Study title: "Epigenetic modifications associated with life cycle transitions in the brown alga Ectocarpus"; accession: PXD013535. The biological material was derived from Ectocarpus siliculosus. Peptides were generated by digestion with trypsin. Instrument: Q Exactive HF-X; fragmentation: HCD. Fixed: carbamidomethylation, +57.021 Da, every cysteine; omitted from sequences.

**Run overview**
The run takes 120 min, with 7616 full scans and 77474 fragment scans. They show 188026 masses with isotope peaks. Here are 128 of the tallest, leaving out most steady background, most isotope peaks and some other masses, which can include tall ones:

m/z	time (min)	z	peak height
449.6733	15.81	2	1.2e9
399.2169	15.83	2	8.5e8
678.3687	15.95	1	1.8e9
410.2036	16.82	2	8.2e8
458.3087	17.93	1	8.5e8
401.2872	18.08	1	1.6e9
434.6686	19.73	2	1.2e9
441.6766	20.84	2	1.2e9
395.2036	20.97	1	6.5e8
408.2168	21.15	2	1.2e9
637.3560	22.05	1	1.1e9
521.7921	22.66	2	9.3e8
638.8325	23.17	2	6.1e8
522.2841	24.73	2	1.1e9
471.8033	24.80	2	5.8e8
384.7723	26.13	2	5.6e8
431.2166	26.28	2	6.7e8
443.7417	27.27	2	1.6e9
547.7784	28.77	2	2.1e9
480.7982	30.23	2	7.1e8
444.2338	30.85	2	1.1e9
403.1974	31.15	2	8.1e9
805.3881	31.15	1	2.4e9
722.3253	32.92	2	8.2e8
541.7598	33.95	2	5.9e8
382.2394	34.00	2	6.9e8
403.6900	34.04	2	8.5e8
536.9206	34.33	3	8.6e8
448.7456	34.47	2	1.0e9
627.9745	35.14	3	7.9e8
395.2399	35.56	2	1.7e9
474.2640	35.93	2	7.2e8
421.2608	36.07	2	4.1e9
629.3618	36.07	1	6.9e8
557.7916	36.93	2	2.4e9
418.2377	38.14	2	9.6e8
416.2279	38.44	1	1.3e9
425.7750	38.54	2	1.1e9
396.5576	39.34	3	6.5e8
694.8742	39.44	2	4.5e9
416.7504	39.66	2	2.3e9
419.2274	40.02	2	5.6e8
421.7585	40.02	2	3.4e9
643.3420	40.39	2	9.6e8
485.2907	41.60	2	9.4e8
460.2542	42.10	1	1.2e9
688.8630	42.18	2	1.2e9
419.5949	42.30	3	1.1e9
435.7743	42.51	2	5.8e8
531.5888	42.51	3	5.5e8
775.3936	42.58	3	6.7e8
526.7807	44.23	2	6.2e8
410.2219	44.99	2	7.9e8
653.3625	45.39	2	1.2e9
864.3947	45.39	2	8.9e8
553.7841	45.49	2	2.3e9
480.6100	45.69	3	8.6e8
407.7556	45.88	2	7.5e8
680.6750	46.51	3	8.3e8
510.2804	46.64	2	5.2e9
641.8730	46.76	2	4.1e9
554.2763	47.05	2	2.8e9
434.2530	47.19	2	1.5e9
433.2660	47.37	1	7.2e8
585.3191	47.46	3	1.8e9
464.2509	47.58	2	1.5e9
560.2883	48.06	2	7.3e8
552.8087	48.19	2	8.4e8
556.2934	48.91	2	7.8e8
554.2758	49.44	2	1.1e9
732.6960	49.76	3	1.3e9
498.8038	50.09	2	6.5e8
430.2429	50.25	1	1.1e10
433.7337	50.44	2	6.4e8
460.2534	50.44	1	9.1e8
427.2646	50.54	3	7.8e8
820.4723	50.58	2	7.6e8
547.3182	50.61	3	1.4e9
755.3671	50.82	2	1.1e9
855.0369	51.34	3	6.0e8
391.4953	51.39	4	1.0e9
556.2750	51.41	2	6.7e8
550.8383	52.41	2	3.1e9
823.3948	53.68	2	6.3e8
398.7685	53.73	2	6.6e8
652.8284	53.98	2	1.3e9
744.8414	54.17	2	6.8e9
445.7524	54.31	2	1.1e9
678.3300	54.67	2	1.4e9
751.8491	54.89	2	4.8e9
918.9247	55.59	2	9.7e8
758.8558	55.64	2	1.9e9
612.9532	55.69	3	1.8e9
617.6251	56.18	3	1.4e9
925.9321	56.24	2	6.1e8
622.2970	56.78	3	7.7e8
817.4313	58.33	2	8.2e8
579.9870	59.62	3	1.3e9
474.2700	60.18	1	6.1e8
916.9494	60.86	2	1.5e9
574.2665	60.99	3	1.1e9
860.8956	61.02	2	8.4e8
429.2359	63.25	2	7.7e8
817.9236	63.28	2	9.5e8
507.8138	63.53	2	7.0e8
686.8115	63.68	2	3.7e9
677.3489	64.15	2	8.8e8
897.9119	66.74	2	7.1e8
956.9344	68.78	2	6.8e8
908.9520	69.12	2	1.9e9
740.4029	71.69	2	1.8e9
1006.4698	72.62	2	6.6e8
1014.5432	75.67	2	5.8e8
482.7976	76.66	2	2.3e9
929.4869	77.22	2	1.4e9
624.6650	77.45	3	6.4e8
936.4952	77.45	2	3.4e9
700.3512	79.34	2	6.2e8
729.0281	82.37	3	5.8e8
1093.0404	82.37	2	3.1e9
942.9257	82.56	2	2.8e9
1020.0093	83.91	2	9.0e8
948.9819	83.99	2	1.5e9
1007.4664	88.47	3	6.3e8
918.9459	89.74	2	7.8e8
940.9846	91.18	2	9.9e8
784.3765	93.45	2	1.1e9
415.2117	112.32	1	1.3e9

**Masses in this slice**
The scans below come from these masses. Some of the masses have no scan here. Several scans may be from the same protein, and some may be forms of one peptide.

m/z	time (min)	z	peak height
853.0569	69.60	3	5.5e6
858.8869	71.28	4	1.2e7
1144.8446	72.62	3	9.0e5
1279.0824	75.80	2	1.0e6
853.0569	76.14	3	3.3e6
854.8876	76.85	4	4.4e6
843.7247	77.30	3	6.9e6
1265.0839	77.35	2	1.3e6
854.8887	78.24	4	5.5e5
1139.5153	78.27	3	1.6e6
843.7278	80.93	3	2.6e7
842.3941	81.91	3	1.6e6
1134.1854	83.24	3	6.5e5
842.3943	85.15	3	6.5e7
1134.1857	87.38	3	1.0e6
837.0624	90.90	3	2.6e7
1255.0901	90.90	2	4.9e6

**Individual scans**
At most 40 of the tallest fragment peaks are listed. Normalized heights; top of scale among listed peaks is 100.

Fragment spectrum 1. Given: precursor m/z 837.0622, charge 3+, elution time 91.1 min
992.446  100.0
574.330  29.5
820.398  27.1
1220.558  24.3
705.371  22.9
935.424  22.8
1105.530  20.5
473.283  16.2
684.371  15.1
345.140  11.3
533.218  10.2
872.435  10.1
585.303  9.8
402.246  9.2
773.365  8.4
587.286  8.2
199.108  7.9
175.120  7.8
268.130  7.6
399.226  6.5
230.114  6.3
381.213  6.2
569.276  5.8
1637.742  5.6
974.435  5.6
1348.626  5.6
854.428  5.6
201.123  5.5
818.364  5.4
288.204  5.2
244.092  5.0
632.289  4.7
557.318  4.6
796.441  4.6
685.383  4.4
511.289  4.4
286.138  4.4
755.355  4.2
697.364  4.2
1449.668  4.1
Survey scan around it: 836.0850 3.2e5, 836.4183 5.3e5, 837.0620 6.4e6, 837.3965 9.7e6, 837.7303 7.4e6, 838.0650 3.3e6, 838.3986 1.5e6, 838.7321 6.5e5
Marked peaks: 175.120 y1, 288.204 y2, 402.246 y3, 473.283 y4, 574.330 y5, 705.371 y6, 820.398 y7, 935.424 y8, 992.446 y9, 1105.530 y10, 1220.558 y11, 1348.626 y12, 1449.668 y13, 1637.742 y15, 587.286 b6, 773.365 b7, 872.435 b8, 974.435 y9-H2O, 569.276 b6-H2O, 755.355 b7-H2O, 854.428 b8-H2O, 199.108 internal-PT, 201.123 internal-SL, 230.114 internal-TQ, 244.092 internal-QD, 268.130 internal-PTS-H2O, 286.138 internal-PTS, 345.140 internal-TQD, 399.226 internal-PTSL, 585.303 internal-PTSLW, 684.371 internal-PTSLWV
Putative IDs:
- GMPTSLWVSTTQDLGDDMTANLR (99%)

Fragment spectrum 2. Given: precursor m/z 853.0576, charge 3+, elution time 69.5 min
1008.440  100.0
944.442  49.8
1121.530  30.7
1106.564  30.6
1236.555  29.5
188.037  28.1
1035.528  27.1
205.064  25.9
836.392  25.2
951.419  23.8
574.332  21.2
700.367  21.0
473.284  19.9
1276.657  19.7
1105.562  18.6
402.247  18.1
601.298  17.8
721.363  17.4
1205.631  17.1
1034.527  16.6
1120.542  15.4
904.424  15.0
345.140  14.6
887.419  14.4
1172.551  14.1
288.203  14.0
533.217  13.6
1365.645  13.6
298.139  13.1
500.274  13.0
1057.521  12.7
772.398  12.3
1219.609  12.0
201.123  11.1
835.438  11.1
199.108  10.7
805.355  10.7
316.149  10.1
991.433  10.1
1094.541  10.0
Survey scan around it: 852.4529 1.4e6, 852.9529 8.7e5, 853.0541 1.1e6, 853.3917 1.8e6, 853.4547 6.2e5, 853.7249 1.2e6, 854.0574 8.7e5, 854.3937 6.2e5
Against scan 1, the neutral mass is about 47.99 Da heavier. Shared peaks include that scan's y2, y3, y4 and y5.
Marked peaks: 288.203 y2, 402.247 y3, 473.284 y4, 574.332 y5, 721.363 y6, 836.392 y7, 951.419 y8, 1008.440 y9, 1121.530 y10, 1236.555 y11, 805.355 b7, 904.424 b8, 772.398 y7-CH4SO, 887.419 y8-CH4SO, 944.442 y9-CH4SO, 1057.521 y10-CH4SO, 1172.551 y11-CH4SO, 199.108 internal-PT, 201.123 internal-SL, 345.140 internal-TQD
Putative IDs:
- GMPTSLW[+31.9898]VSTTQDLGDDM[+15.9949]TANLR (55%)
- GM[+31.9898]PTSLWVSTTQDLGDDM[+15.9949]TANLR (30%)

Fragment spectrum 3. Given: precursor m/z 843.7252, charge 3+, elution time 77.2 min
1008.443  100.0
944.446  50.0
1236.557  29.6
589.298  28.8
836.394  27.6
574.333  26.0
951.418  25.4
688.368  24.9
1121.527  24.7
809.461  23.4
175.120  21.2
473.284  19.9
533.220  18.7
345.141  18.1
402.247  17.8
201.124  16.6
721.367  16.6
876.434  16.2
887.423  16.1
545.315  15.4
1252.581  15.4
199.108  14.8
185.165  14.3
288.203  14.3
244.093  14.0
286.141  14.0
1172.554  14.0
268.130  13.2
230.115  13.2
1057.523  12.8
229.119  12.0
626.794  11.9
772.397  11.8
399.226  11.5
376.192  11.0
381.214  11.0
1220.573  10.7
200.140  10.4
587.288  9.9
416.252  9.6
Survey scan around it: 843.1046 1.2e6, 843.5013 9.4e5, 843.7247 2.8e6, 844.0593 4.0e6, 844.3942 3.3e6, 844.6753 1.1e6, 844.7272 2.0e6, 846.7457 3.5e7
Compared with scan 1, the neutral mass is about 19.99 Da heavier. The peaks in common include scan 1's b6, y1, y2, y3, y4 and y5.
Marked peaks: 175.120 y1, 288.203 y2, 402.247 y3, 473.284 y4, 574.333 y5, 721.367 y6, 836.394 y7, 951.418 y8, 1008.443 y9, 1121.527 y10, 1236.557 y11, 587.288 b6, 876.434 b8, 772.397 y7-CH4SO, 887.423 y8-CH4SO, 944.446 y9-CH4SO, 1057.523 y10-CH4SO, 1172.554 y11-CH4SO, 199.108 internal-PT, 201.124 internal-SL, 229.119 internal-DL, 230.115 internal-TQ, 244.093 internal-QD, 268.130 internal-PTS-H2O, 286.141 internal-PTS, 345.141 internal-TQD, 399.226 internal-PTSL, 589.298 internal-PTSLW[+3.9949], 688.368 internal-PTSLW[+3.9949]V
Putative IDs:
- GMPTSLW[+3.9949]VSTTQDLGDDM[+15.9949]TANLR (85%)

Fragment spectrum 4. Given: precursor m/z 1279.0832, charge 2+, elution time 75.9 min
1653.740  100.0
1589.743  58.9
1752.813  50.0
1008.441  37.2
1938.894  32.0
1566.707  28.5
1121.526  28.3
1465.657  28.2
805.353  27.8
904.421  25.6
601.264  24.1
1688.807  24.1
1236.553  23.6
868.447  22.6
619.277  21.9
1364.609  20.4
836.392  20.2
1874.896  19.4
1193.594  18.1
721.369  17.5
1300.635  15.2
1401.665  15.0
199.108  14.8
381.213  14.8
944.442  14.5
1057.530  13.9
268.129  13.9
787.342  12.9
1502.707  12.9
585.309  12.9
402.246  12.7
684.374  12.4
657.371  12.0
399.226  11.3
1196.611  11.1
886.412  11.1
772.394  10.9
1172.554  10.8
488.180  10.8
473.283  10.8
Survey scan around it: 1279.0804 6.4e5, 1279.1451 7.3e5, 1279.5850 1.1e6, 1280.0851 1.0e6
Against scan 3, this peptide measures about 28.00 Da heavier. Recurring here: that scan's y3, y4, y6, y7, y9, y10 and y11. Shifted by that mass: that scan's b8 to 904.421.
Marked peaks: 402.246 y3, 473.283 y4, 721.369 y6, 836.392 y7, 1008.441 y9, 1121.526 y10, 1236.553 y11, 1364.609 y12, 1465.657 y13, 1566.707 y14, 1653.740 y15, 1752.813 y16, 1938.894 y17, 619.277 b6, 805.353 b7, 904.421 b8, 657.371 y6-CH4SO, 772.394 y7-CH4SO, 944.442 y9-CH4SO, 1057.530 y10-CH4SO, 1172.554 y11-CH4SO, 1401.665 y13-CH4SO, 1502.707 y14-CH4SO, 1589.743 y15-CH4SO, 1688.807 y16-CH4SO, 1874.896 y17-CH4SO, 488.180 b5-H2O, 601.264 b6-H2O, 787.342 b7-H2O, 886.412 b8-H2O, 199.108 internal-PT, 399.226 internal-PTSL, 684.374 internal-PTSLWV
Putative IDs:
- GM[+31.9898]PTSLWVSTTQDLGDDM[+15.9949]TANLR (80%)

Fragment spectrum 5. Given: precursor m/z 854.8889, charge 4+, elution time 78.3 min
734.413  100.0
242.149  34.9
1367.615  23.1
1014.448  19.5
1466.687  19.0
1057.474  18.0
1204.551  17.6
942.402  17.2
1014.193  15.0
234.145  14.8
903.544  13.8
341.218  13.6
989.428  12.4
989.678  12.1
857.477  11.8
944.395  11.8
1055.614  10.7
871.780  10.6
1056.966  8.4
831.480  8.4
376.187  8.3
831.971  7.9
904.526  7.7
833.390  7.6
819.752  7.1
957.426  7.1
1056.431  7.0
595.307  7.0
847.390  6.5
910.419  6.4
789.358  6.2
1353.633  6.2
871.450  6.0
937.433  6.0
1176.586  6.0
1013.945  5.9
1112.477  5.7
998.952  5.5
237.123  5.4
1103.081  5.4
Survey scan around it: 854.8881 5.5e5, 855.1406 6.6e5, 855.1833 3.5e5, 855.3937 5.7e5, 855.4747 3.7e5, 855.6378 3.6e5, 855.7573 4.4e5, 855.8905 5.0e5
Marked peaks: 234.145 y2, 942.402 y17++, 998.952 y18++, 789.358 b7, 847.390 y15-H2O++
Putative IDs:
- GM[+15.9949]PTSLWVSTTQDLGDDMTANLRADM[+15.9949]DIDSK (30%)
- GM[+15.9949]PTSLWVSTTQDLGDDM[+15.9949]TANLRADMDIDSK (25%)

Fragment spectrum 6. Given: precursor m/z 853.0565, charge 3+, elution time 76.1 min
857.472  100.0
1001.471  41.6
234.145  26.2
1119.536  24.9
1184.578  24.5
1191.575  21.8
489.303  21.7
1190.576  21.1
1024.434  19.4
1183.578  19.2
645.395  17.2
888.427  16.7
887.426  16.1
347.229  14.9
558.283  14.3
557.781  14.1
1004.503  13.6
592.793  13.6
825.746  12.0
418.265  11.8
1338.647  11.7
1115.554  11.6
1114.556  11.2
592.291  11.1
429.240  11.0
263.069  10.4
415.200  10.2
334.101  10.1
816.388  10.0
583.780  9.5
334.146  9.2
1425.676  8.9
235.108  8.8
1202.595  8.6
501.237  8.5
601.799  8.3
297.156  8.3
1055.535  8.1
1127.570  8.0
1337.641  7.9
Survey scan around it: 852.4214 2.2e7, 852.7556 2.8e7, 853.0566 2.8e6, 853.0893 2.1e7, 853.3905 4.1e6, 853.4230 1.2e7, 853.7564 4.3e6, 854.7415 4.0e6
Marked peaks: 1024.434 y9, 888.427 b8, 1119.536 y20-H2O++
Putative IDs:
- GM[+15.9949]PTSLWVSTTQDLGDDM[+31.9898]TANLR (25%)
- GMPTSLW[+15.9949]VSTTQDLGDDM[+31.9898]TANLR (10%)

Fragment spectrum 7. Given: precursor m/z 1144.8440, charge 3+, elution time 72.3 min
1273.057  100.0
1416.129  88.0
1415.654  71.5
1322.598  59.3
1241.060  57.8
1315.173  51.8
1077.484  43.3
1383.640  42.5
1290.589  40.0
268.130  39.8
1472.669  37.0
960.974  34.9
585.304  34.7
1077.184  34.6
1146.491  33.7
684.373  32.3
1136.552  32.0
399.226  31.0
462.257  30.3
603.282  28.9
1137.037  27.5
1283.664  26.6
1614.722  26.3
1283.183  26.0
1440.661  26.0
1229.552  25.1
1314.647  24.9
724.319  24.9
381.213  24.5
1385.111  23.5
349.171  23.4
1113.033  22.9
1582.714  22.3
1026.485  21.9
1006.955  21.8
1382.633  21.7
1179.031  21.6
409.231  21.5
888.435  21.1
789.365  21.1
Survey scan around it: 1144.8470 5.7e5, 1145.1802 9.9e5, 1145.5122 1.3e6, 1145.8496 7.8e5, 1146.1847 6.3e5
Marked peaks: 349.171 y3, 462.257 y4, 1006.955 y18++, 1179.031 y21++, 1229.552 y22++, 1273.057 y23++, 1322.598 y24++, 1415.654 y25++, 1614.722 y29++, 603.282 b6, 789.365 b7, 888.435 b8, 399.226 internal-PTSL, 585.304 internal-PTSLW, 684.373 internal-PTSLWV
Putative IDs:
- GM[+15.9949]PTSLWVSTTQDLGDDM[+31.9898]TANLRADMDIDSK (20%)
- GM[+15.9949]PTSLWVSTTQDLGDDMTANLRADM[+31.9898]DIDSK (15%)

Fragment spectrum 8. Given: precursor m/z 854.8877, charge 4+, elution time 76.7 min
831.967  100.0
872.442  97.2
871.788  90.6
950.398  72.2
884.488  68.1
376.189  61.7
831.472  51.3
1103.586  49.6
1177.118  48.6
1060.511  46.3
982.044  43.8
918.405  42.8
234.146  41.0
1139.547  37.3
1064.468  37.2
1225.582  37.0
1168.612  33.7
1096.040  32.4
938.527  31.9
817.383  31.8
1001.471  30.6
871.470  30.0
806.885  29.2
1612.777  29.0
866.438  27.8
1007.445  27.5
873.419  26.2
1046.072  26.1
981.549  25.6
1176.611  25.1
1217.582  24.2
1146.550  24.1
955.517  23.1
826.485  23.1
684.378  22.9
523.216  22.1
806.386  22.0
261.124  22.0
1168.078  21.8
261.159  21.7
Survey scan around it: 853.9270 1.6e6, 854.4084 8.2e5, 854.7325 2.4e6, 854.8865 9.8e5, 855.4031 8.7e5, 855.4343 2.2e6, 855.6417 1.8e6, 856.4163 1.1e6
Marked peaks: 234.146 y2, 950.398 y17++, 1064.468 y19++, 872.442 b8, 1060.511 b10, 918.405 y17-CH4SO++
Putative IDs:
- GMPTSLWVSTTQDLGDDM[+15.9949]TANLRADM[+15.9949]DIDSK (60%)

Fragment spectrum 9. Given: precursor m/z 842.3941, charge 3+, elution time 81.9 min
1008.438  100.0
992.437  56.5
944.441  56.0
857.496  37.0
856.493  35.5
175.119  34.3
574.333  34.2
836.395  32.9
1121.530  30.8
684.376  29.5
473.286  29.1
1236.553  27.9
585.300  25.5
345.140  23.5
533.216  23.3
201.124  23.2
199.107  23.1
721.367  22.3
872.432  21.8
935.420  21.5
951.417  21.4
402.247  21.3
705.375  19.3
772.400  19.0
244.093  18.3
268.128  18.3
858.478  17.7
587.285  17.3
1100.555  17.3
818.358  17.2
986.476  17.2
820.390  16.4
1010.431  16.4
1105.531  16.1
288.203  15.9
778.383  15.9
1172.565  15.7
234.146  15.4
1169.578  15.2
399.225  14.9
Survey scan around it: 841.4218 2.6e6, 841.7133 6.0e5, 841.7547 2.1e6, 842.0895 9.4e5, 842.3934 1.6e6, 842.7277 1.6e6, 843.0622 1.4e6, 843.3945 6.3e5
Relative to scan 3, this peptide measures about 3.99 Da lighter. Recurring here: scan 3's y4, y5, y6, y7, y8, y9, y10 and y11. Shifted by that mass: scan 3's b8 to 872.432.
Marked peaks: 175.119 y1, 288.203 y2, 402.247 y3, 473.286 y4, 574.333 y5, 721.367 y6, 836.395 y7, 951.417 y8, 1008.438 y9, 1121.530 y10, 1236.553 y11, 587.285 b6, 872.432 b8, 772.400 y7-CH4SO, 944.441 y9-CH4SO, 818.358 y15-H2O++, 199.107 internal-PT, 201.124 internal-SL, 244.093 internal-QD, 345.140 internal-TQD, 399.225 internal-PTSL, 585.300 internal-PTSLW, 684.376 internal-PTSLWV
Putative IDs:
- GMPTSLWVSTTQDLGDDM[+15.9949]TANLR (99%)

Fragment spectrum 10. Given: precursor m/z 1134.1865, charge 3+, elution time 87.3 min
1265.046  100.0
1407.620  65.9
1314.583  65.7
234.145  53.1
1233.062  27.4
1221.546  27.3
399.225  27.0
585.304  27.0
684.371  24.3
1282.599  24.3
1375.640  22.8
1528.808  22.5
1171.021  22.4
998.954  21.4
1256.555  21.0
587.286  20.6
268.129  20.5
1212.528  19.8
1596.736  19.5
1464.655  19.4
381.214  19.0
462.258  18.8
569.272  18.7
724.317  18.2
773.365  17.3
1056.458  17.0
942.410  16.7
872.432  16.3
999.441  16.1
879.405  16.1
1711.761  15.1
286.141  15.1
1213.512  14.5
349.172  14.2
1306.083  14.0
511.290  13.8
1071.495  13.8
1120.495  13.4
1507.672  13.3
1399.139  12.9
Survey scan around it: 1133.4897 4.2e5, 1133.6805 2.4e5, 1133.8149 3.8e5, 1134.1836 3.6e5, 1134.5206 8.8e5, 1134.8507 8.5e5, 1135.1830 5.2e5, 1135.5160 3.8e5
Against scan 9, the neutral mass is about 875.38 Da heavier. The peaks in common include scan 9's b6 and b8. Moved by the same mass: that scan's y6 to 1596.736 (y14 here), y7 to 1711.761 (y15 here).
Marked peaks: 234.145 y2, 349.172 y3, 462.258 y4, 724.317 y6, 1596.736 y14, 1711.761 y15, 942.410 y17++, 998.954 y18++, 1056.458 y19++, 1120.495 y20++, 1171.021 y21++, 1221.546 y22++, 1265.046 y23++, 1314.583 y24++, 1407.620 y25++, 1071.495 y29+++, 587.286 b6, 773.365 b7, 872.432 b8, 1212.528 y22-H2O++, 1233.062 y23-CH4SO++, 1256.555 y23-NH3++, 1282.599 y24-CH4SO++, 1306.083 y24-NH3++, 1375.640 y25-CH4SO++, 569.272 b6-H2O, 268.129 internal-PTS-H2O, 286.141 internal-PTS, 399.225 internal-PTSL, 585.304 internal-PTSLW, 684.371 internal-PTSLWV
Putative IDs:
- GMPTSLWVSTTQDLGDDMTANLRADM[+15.9949]DIDSK (95%)

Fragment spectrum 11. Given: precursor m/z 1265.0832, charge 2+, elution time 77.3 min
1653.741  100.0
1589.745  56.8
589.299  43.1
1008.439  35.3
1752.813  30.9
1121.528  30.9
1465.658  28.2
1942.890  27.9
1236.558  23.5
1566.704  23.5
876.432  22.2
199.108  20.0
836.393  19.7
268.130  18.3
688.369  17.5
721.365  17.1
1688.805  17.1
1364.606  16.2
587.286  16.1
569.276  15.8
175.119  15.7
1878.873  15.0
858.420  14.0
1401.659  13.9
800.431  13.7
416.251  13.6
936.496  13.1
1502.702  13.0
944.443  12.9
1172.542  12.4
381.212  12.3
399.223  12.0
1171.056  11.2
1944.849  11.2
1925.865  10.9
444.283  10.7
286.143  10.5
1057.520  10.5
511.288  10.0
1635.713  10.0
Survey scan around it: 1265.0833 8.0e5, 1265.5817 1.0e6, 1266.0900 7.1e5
The same neutral mass as scan 3, in a different charge state and at about the same time. The peaks in common include that scan's b6, b8, y1, y6, y7, y9, y10 and y11.
Marked peaks: 175.119 y1, 721.365 y6, 836.393 y7, 1008.439 y9, 1121.528 y10, 1236.558 y11, 1364.606 y12, 1465.658 y13, 1566.704 y14, 1653.741 y15, 1752.813 y16, 1942.890 y17, 1171.056 y21++, 587.286 b6, 876.432 b8, 944.443 y9-CH4SO, 1401.659 y13-CH4SO, 1502.702 y14-CH4SO, 1589.745 y15-CH4SO, 1635.713 y15-H2O, 1688.805 y16-CH4SO, 1925.865 y17-NH3, 569.276 b6-H2O, 858.420 b8-H2O, 199.108 internal-PT, 399.223 internal-PTSL, 589.299 internal-PTSLW[+3.9949], 688.369 internal-PTSLW[+3.9949]V
Putative IDs:
- GMPTSLW[+3.9949]VSTTQDLGDDM[+15.9949]TANLR (90%)

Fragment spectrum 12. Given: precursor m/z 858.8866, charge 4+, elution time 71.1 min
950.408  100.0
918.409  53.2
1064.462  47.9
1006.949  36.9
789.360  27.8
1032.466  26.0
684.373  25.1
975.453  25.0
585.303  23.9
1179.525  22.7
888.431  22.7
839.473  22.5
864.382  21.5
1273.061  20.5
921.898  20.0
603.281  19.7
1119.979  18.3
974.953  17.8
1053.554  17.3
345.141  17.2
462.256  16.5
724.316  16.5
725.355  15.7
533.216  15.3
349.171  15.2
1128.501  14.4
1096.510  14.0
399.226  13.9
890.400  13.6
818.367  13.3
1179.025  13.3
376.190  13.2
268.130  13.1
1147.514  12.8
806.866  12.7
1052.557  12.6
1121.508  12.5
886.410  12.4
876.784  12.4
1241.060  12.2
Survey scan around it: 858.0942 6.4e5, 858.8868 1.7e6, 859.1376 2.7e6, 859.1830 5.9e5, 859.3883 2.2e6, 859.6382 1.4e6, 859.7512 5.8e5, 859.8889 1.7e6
Marked peaks: 349.171 y3, 462.256 y4, 725.355 y13++, 806.866 y14++, 864.382 y15++, 921.898 y16++, 950.408 y17++, 1006.949 y18++, 1064.462 y19++, 1128.501 y20++, 1179.025 y21++, 1273.061 y23++, 603.281 b6, 789.360 b7, 888.431 b8, 975.453 b9, 1119.979 y20-NH3++, 345.141 internal-TQD, 399.226 internal-PTSL, 585.303 internal-PTSLW, 684.373 internal-PTSLWV, 1179.525 y21++ isotope
Putative IDs:
- GM[+15.9949]PTSLWVSTTQDLGDDM[+31.9898]TANLRADMDIDSK (70%)
- GM[+15.9949]PTSLWVSTTQDLGDDMTANLRADM[+31.9898]DIDSK (10%)
- GMP[+15.9949]TSLWVSTTQDLGDDM[+31.9898]TANLRADMDIDSK (5%)

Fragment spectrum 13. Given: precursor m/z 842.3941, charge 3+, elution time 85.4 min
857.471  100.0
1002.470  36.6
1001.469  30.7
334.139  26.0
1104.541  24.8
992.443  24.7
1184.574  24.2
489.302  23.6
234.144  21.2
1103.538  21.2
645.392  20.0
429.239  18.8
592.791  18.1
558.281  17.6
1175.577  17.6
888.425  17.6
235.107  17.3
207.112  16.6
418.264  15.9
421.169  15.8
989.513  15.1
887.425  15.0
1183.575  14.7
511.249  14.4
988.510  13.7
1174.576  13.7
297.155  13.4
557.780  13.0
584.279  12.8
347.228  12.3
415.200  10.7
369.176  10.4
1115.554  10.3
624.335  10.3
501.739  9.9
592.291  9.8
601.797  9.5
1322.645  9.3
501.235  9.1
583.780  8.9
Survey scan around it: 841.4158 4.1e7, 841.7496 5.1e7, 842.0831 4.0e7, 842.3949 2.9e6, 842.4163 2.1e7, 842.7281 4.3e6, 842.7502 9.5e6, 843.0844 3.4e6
Marked peaks: 992.443 y9, 888.425 b8, 1103.538 y20-H2O++
Putative IDs:
- GM[+15.9949]PTSLWVSTTQDLGDDMTANLR (60%)

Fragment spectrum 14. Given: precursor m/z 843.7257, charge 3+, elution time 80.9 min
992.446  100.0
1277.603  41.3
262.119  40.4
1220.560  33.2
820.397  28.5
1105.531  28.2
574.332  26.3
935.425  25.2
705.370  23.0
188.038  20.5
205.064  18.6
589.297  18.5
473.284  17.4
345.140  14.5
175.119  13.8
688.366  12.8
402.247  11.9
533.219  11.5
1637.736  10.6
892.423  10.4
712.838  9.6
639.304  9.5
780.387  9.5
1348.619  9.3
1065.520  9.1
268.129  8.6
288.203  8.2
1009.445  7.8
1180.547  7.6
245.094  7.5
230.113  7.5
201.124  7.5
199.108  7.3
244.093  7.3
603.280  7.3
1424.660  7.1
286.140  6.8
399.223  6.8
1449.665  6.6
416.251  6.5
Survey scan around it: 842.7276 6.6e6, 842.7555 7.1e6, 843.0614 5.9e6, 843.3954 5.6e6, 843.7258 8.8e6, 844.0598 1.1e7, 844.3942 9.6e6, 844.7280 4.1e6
The same precursor as scan 3, but 4 min later. A modification may sit on another residue here, which would move the fragments between the two sites. The peaks in common include that scan's y1, y2, y3, y4 and y5.
Marked peaks: 175.119 y1, 288.203 y2, 402.247 y3, 473.284 y4, 574.332 y5, 705.370 y6, 820.397 y7, 935.425 y8, 992.446 y9, 1105.531 y10, 1220.560 y11, 1348.619 y12, 1449.665 y13, 1637.736 y15, 205.064 b2, 603.280 b6, 892.423 b8, 199.108 internal-PT, 201.124 internal-SL, 230.113 internal-TQ, 244.093 internal-QD, 245.094 internal-M[+15.9949]P, 268.129 internal-PTS-H2O, 286.140 internal-PTS, 345.140 internal-TQD, 399.223 internal-PTSL, 589.297 internal-PTSLW[+3.9949], 688.366 internal-PTSLW[+3.9949]V
Putative IDs:
- GM[+15.9949]PTSLW[+3.9949]VSTTQDLGDDMTANLR (85%)

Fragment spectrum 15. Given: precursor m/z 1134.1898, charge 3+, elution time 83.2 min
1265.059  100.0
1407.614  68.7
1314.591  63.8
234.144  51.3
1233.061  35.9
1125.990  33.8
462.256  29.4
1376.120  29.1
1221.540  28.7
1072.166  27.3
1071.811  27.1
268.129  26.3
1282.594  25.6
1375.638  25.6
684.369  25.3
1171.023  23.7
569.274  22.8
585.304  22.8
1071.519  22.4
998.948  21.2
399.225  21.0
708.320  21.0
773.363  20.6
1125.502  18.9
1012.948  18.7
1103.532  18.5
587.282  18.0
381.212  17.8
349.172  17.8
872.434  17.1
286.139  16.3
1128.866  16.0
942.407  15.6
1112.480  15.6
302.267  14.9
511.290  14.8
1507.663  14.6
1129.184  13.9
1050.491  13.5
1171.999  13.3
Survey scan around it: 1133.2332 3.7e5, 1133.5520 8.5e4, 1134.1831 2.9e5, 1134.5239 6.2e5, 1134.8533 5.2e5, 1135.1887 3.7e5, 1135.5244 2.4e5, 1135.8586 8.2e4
Same precursor as scan 10, but 4 min earlier. A modification may sit on another residue here, which would move the fragments between the two sites. The peaks in common include that scan's y4, y17++, y18++, y21++, y22++, y23++, y24++ and y25++.
Marked peaks: 234.144 y2, 349.172 y3, 462.256 y4, 708.320 y6, 1050.491 y9, 942.407 y17++, 998.948 y18++, 1171.023 y21++, 1221.540 y22++, 1265.059 y23++, 1314.591 y24++, 1407.614 y25++, 587.282 b6, 773.363 b7, 872.434 b8, 1233.061 y23-CH4SO++, 1282.594 y24-CH4SO++, 1375.638 y25-CH4SO++, 569.274 b6-H2O, 268.129 internal-PTS-H2O, 286.139 internal-PTS, 399.225 internal-PTSL, 585.304 internal-PTSLW, 684.369 internal-PTSLWV
Putative IDs:
- GMPTSLWVSTTQDLGDDM[+15.9949]TANLRADMDIDSK (90%)

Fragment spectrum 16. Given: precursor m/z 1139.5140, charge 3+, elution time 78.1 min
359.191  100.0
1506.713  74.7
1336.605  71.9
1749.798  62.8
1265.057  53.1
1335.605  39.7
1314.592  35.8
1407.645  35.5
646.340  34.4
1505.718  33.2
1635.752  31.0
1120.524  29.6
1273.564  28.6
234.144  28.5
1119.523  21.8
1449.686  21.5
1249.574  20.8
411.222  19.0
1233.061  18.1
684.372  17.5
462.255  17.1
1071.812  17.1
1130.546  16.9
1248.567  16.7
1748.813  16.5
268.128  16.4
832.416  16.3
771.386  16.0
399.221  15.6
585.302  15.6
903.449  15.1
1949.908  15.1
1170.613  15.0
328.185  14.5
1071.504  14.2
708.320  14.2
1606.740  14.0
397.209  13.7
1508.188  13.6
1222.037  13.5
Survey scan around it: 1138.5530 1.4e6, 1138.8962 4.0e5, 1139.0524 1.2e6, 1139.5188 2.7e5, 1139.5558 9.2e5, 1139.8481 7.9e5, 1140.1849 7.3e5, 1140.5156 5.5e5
Against scan 15, the neutral mass is about 15.97 Da heavier. Recurring here: that scan's y2, y4, y6, y23++ and y24++.
Marked peaks: 234.144 y2, 462.255 y4, 708.320 y6, 1449.686 y13, 1265.057 y23++, 1314.592 y24++, 1606.740 y29++, 1233.061 y23-CH4SO++, 399.221 internal-PTSL, 585.302 internal-PTSLW, 684.372 internal-PTSLWV
Putative IDs:
- GM[+15.9949]PTSLWVSTTQDLGDDM[+15.9949]TANLRADMDIDSK (90%)

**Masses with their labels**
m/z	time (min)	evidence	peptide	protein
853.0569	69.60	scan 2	GMPTSLW[+31.9898]VSTTQDLGDDM[+15.9949]TANLR (site uncertain)	Adhesin domain-containing protein (D8LJ91)
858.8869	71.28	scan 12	GM[+15.9949]PTSLWVSTTQDLGDDM[+31.9898]TANLRADMDIDSK (site uncertain)	Adhesin domain-containing protein (D8LJ91)
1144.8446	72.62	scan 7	GM[+15.9949]PTSLWVSTTQDLGDDM[+31.9898]TANLRADMDIDSK (only a guess)	Adhesin domain-containing protein (D8LJ91), if the peptide is right
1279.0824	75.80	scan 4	GM[+31.9898]PTSLWVSTTQDLGDDM[+15.9949]TANLR (uncertain)	Adhesin domain-containing protein (D8LJ91), if the peptide is right
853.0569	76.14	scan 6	GM[+15.9949]PTSLWVSTTQDLGDDM[+31.9898]TANLR (only a guess)	Adhesin domain-containing protein (D8LJ91), if the peptide is right
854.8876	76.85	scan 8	GMPTSLWVSTTQDLGDDM[+15.9949]TANLRADM[+15.9949]DIDSK (uncertain)	Adhesin domain-containing protein (D8LJ91), if the peptide is right
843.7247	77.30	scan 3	GMPTSLW[+3.9949]VSTTQDLGDDM[+15.9949]TANLR	Adhesin domain-containing protein (D8LJ91)
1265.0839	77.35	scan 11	GMPTSLW[+3.9949]VSTTQDLGDDM[+15.9949]TANLR	Adhesin domain-containing protein (D8LJ91)
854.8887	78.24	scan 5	GM[+15.9949]PTSLWVSTTQDLGDDMTANLRADM[+15.9949]DIDSK (only a guess)	Adhesin domain-containing protein (D8LJ91), if the peptide is right
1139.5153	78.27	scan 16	GM[+15.9949]PTSLWVSTTQDLGDDM[+15.9949]TANLRADMDIDSK	Adhesin domain-containing protein (D8LJ91)
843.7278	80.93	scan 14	GM[+15.9949]PTSLW[+3.9949]VSTTQDLGDDMTANLR	Adhesin domain-containing protein (D8LJ91)
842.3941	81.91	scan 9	GMPTSLWVSTTQDLGDDM[+15.9949]TANLR	Adhesin domain-containing protein (D8LJ91)
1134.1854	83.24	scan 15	GMPTSLWVSTTQDLGDDM[+15.9949]TANLRADMDIDSK	Adhesin domain-containing protein (D8LJ91)
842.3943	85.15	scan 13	GM[+15.9949]PTSLWVSTTQDLGDDMTANLR (uncertain)	Adhesin domain-containing protein (D8LJ91), if the peptide is right
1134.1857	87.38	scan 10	GMPTSLWVSTTQDLGDDMTANLRADM[+15.9949]DIDSK	Adhesin domain-containing protein (D8LJ91)
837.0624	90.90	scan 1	GMPTSLWVSTTQDLGDDMTANLR	Adhesin domain-containing protein (D8LJ91)
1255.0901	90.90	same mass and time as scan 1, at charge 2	GMPTSLWVSTTQDLGDDMTANLR	Adhesin domain-containing protein (D8LJ91)

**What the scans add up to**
- Scans 1, 2, 3, 9, 10, 11, 12, 14, 15 and 16: 2 peptides of Adhesin domain-containing protein (Esi_0024_0144, D8LJ91). These scans cover residues 99-129 of its 292 residues. Scans 4, 5, 6, 7, 8 and 13 may belong here too.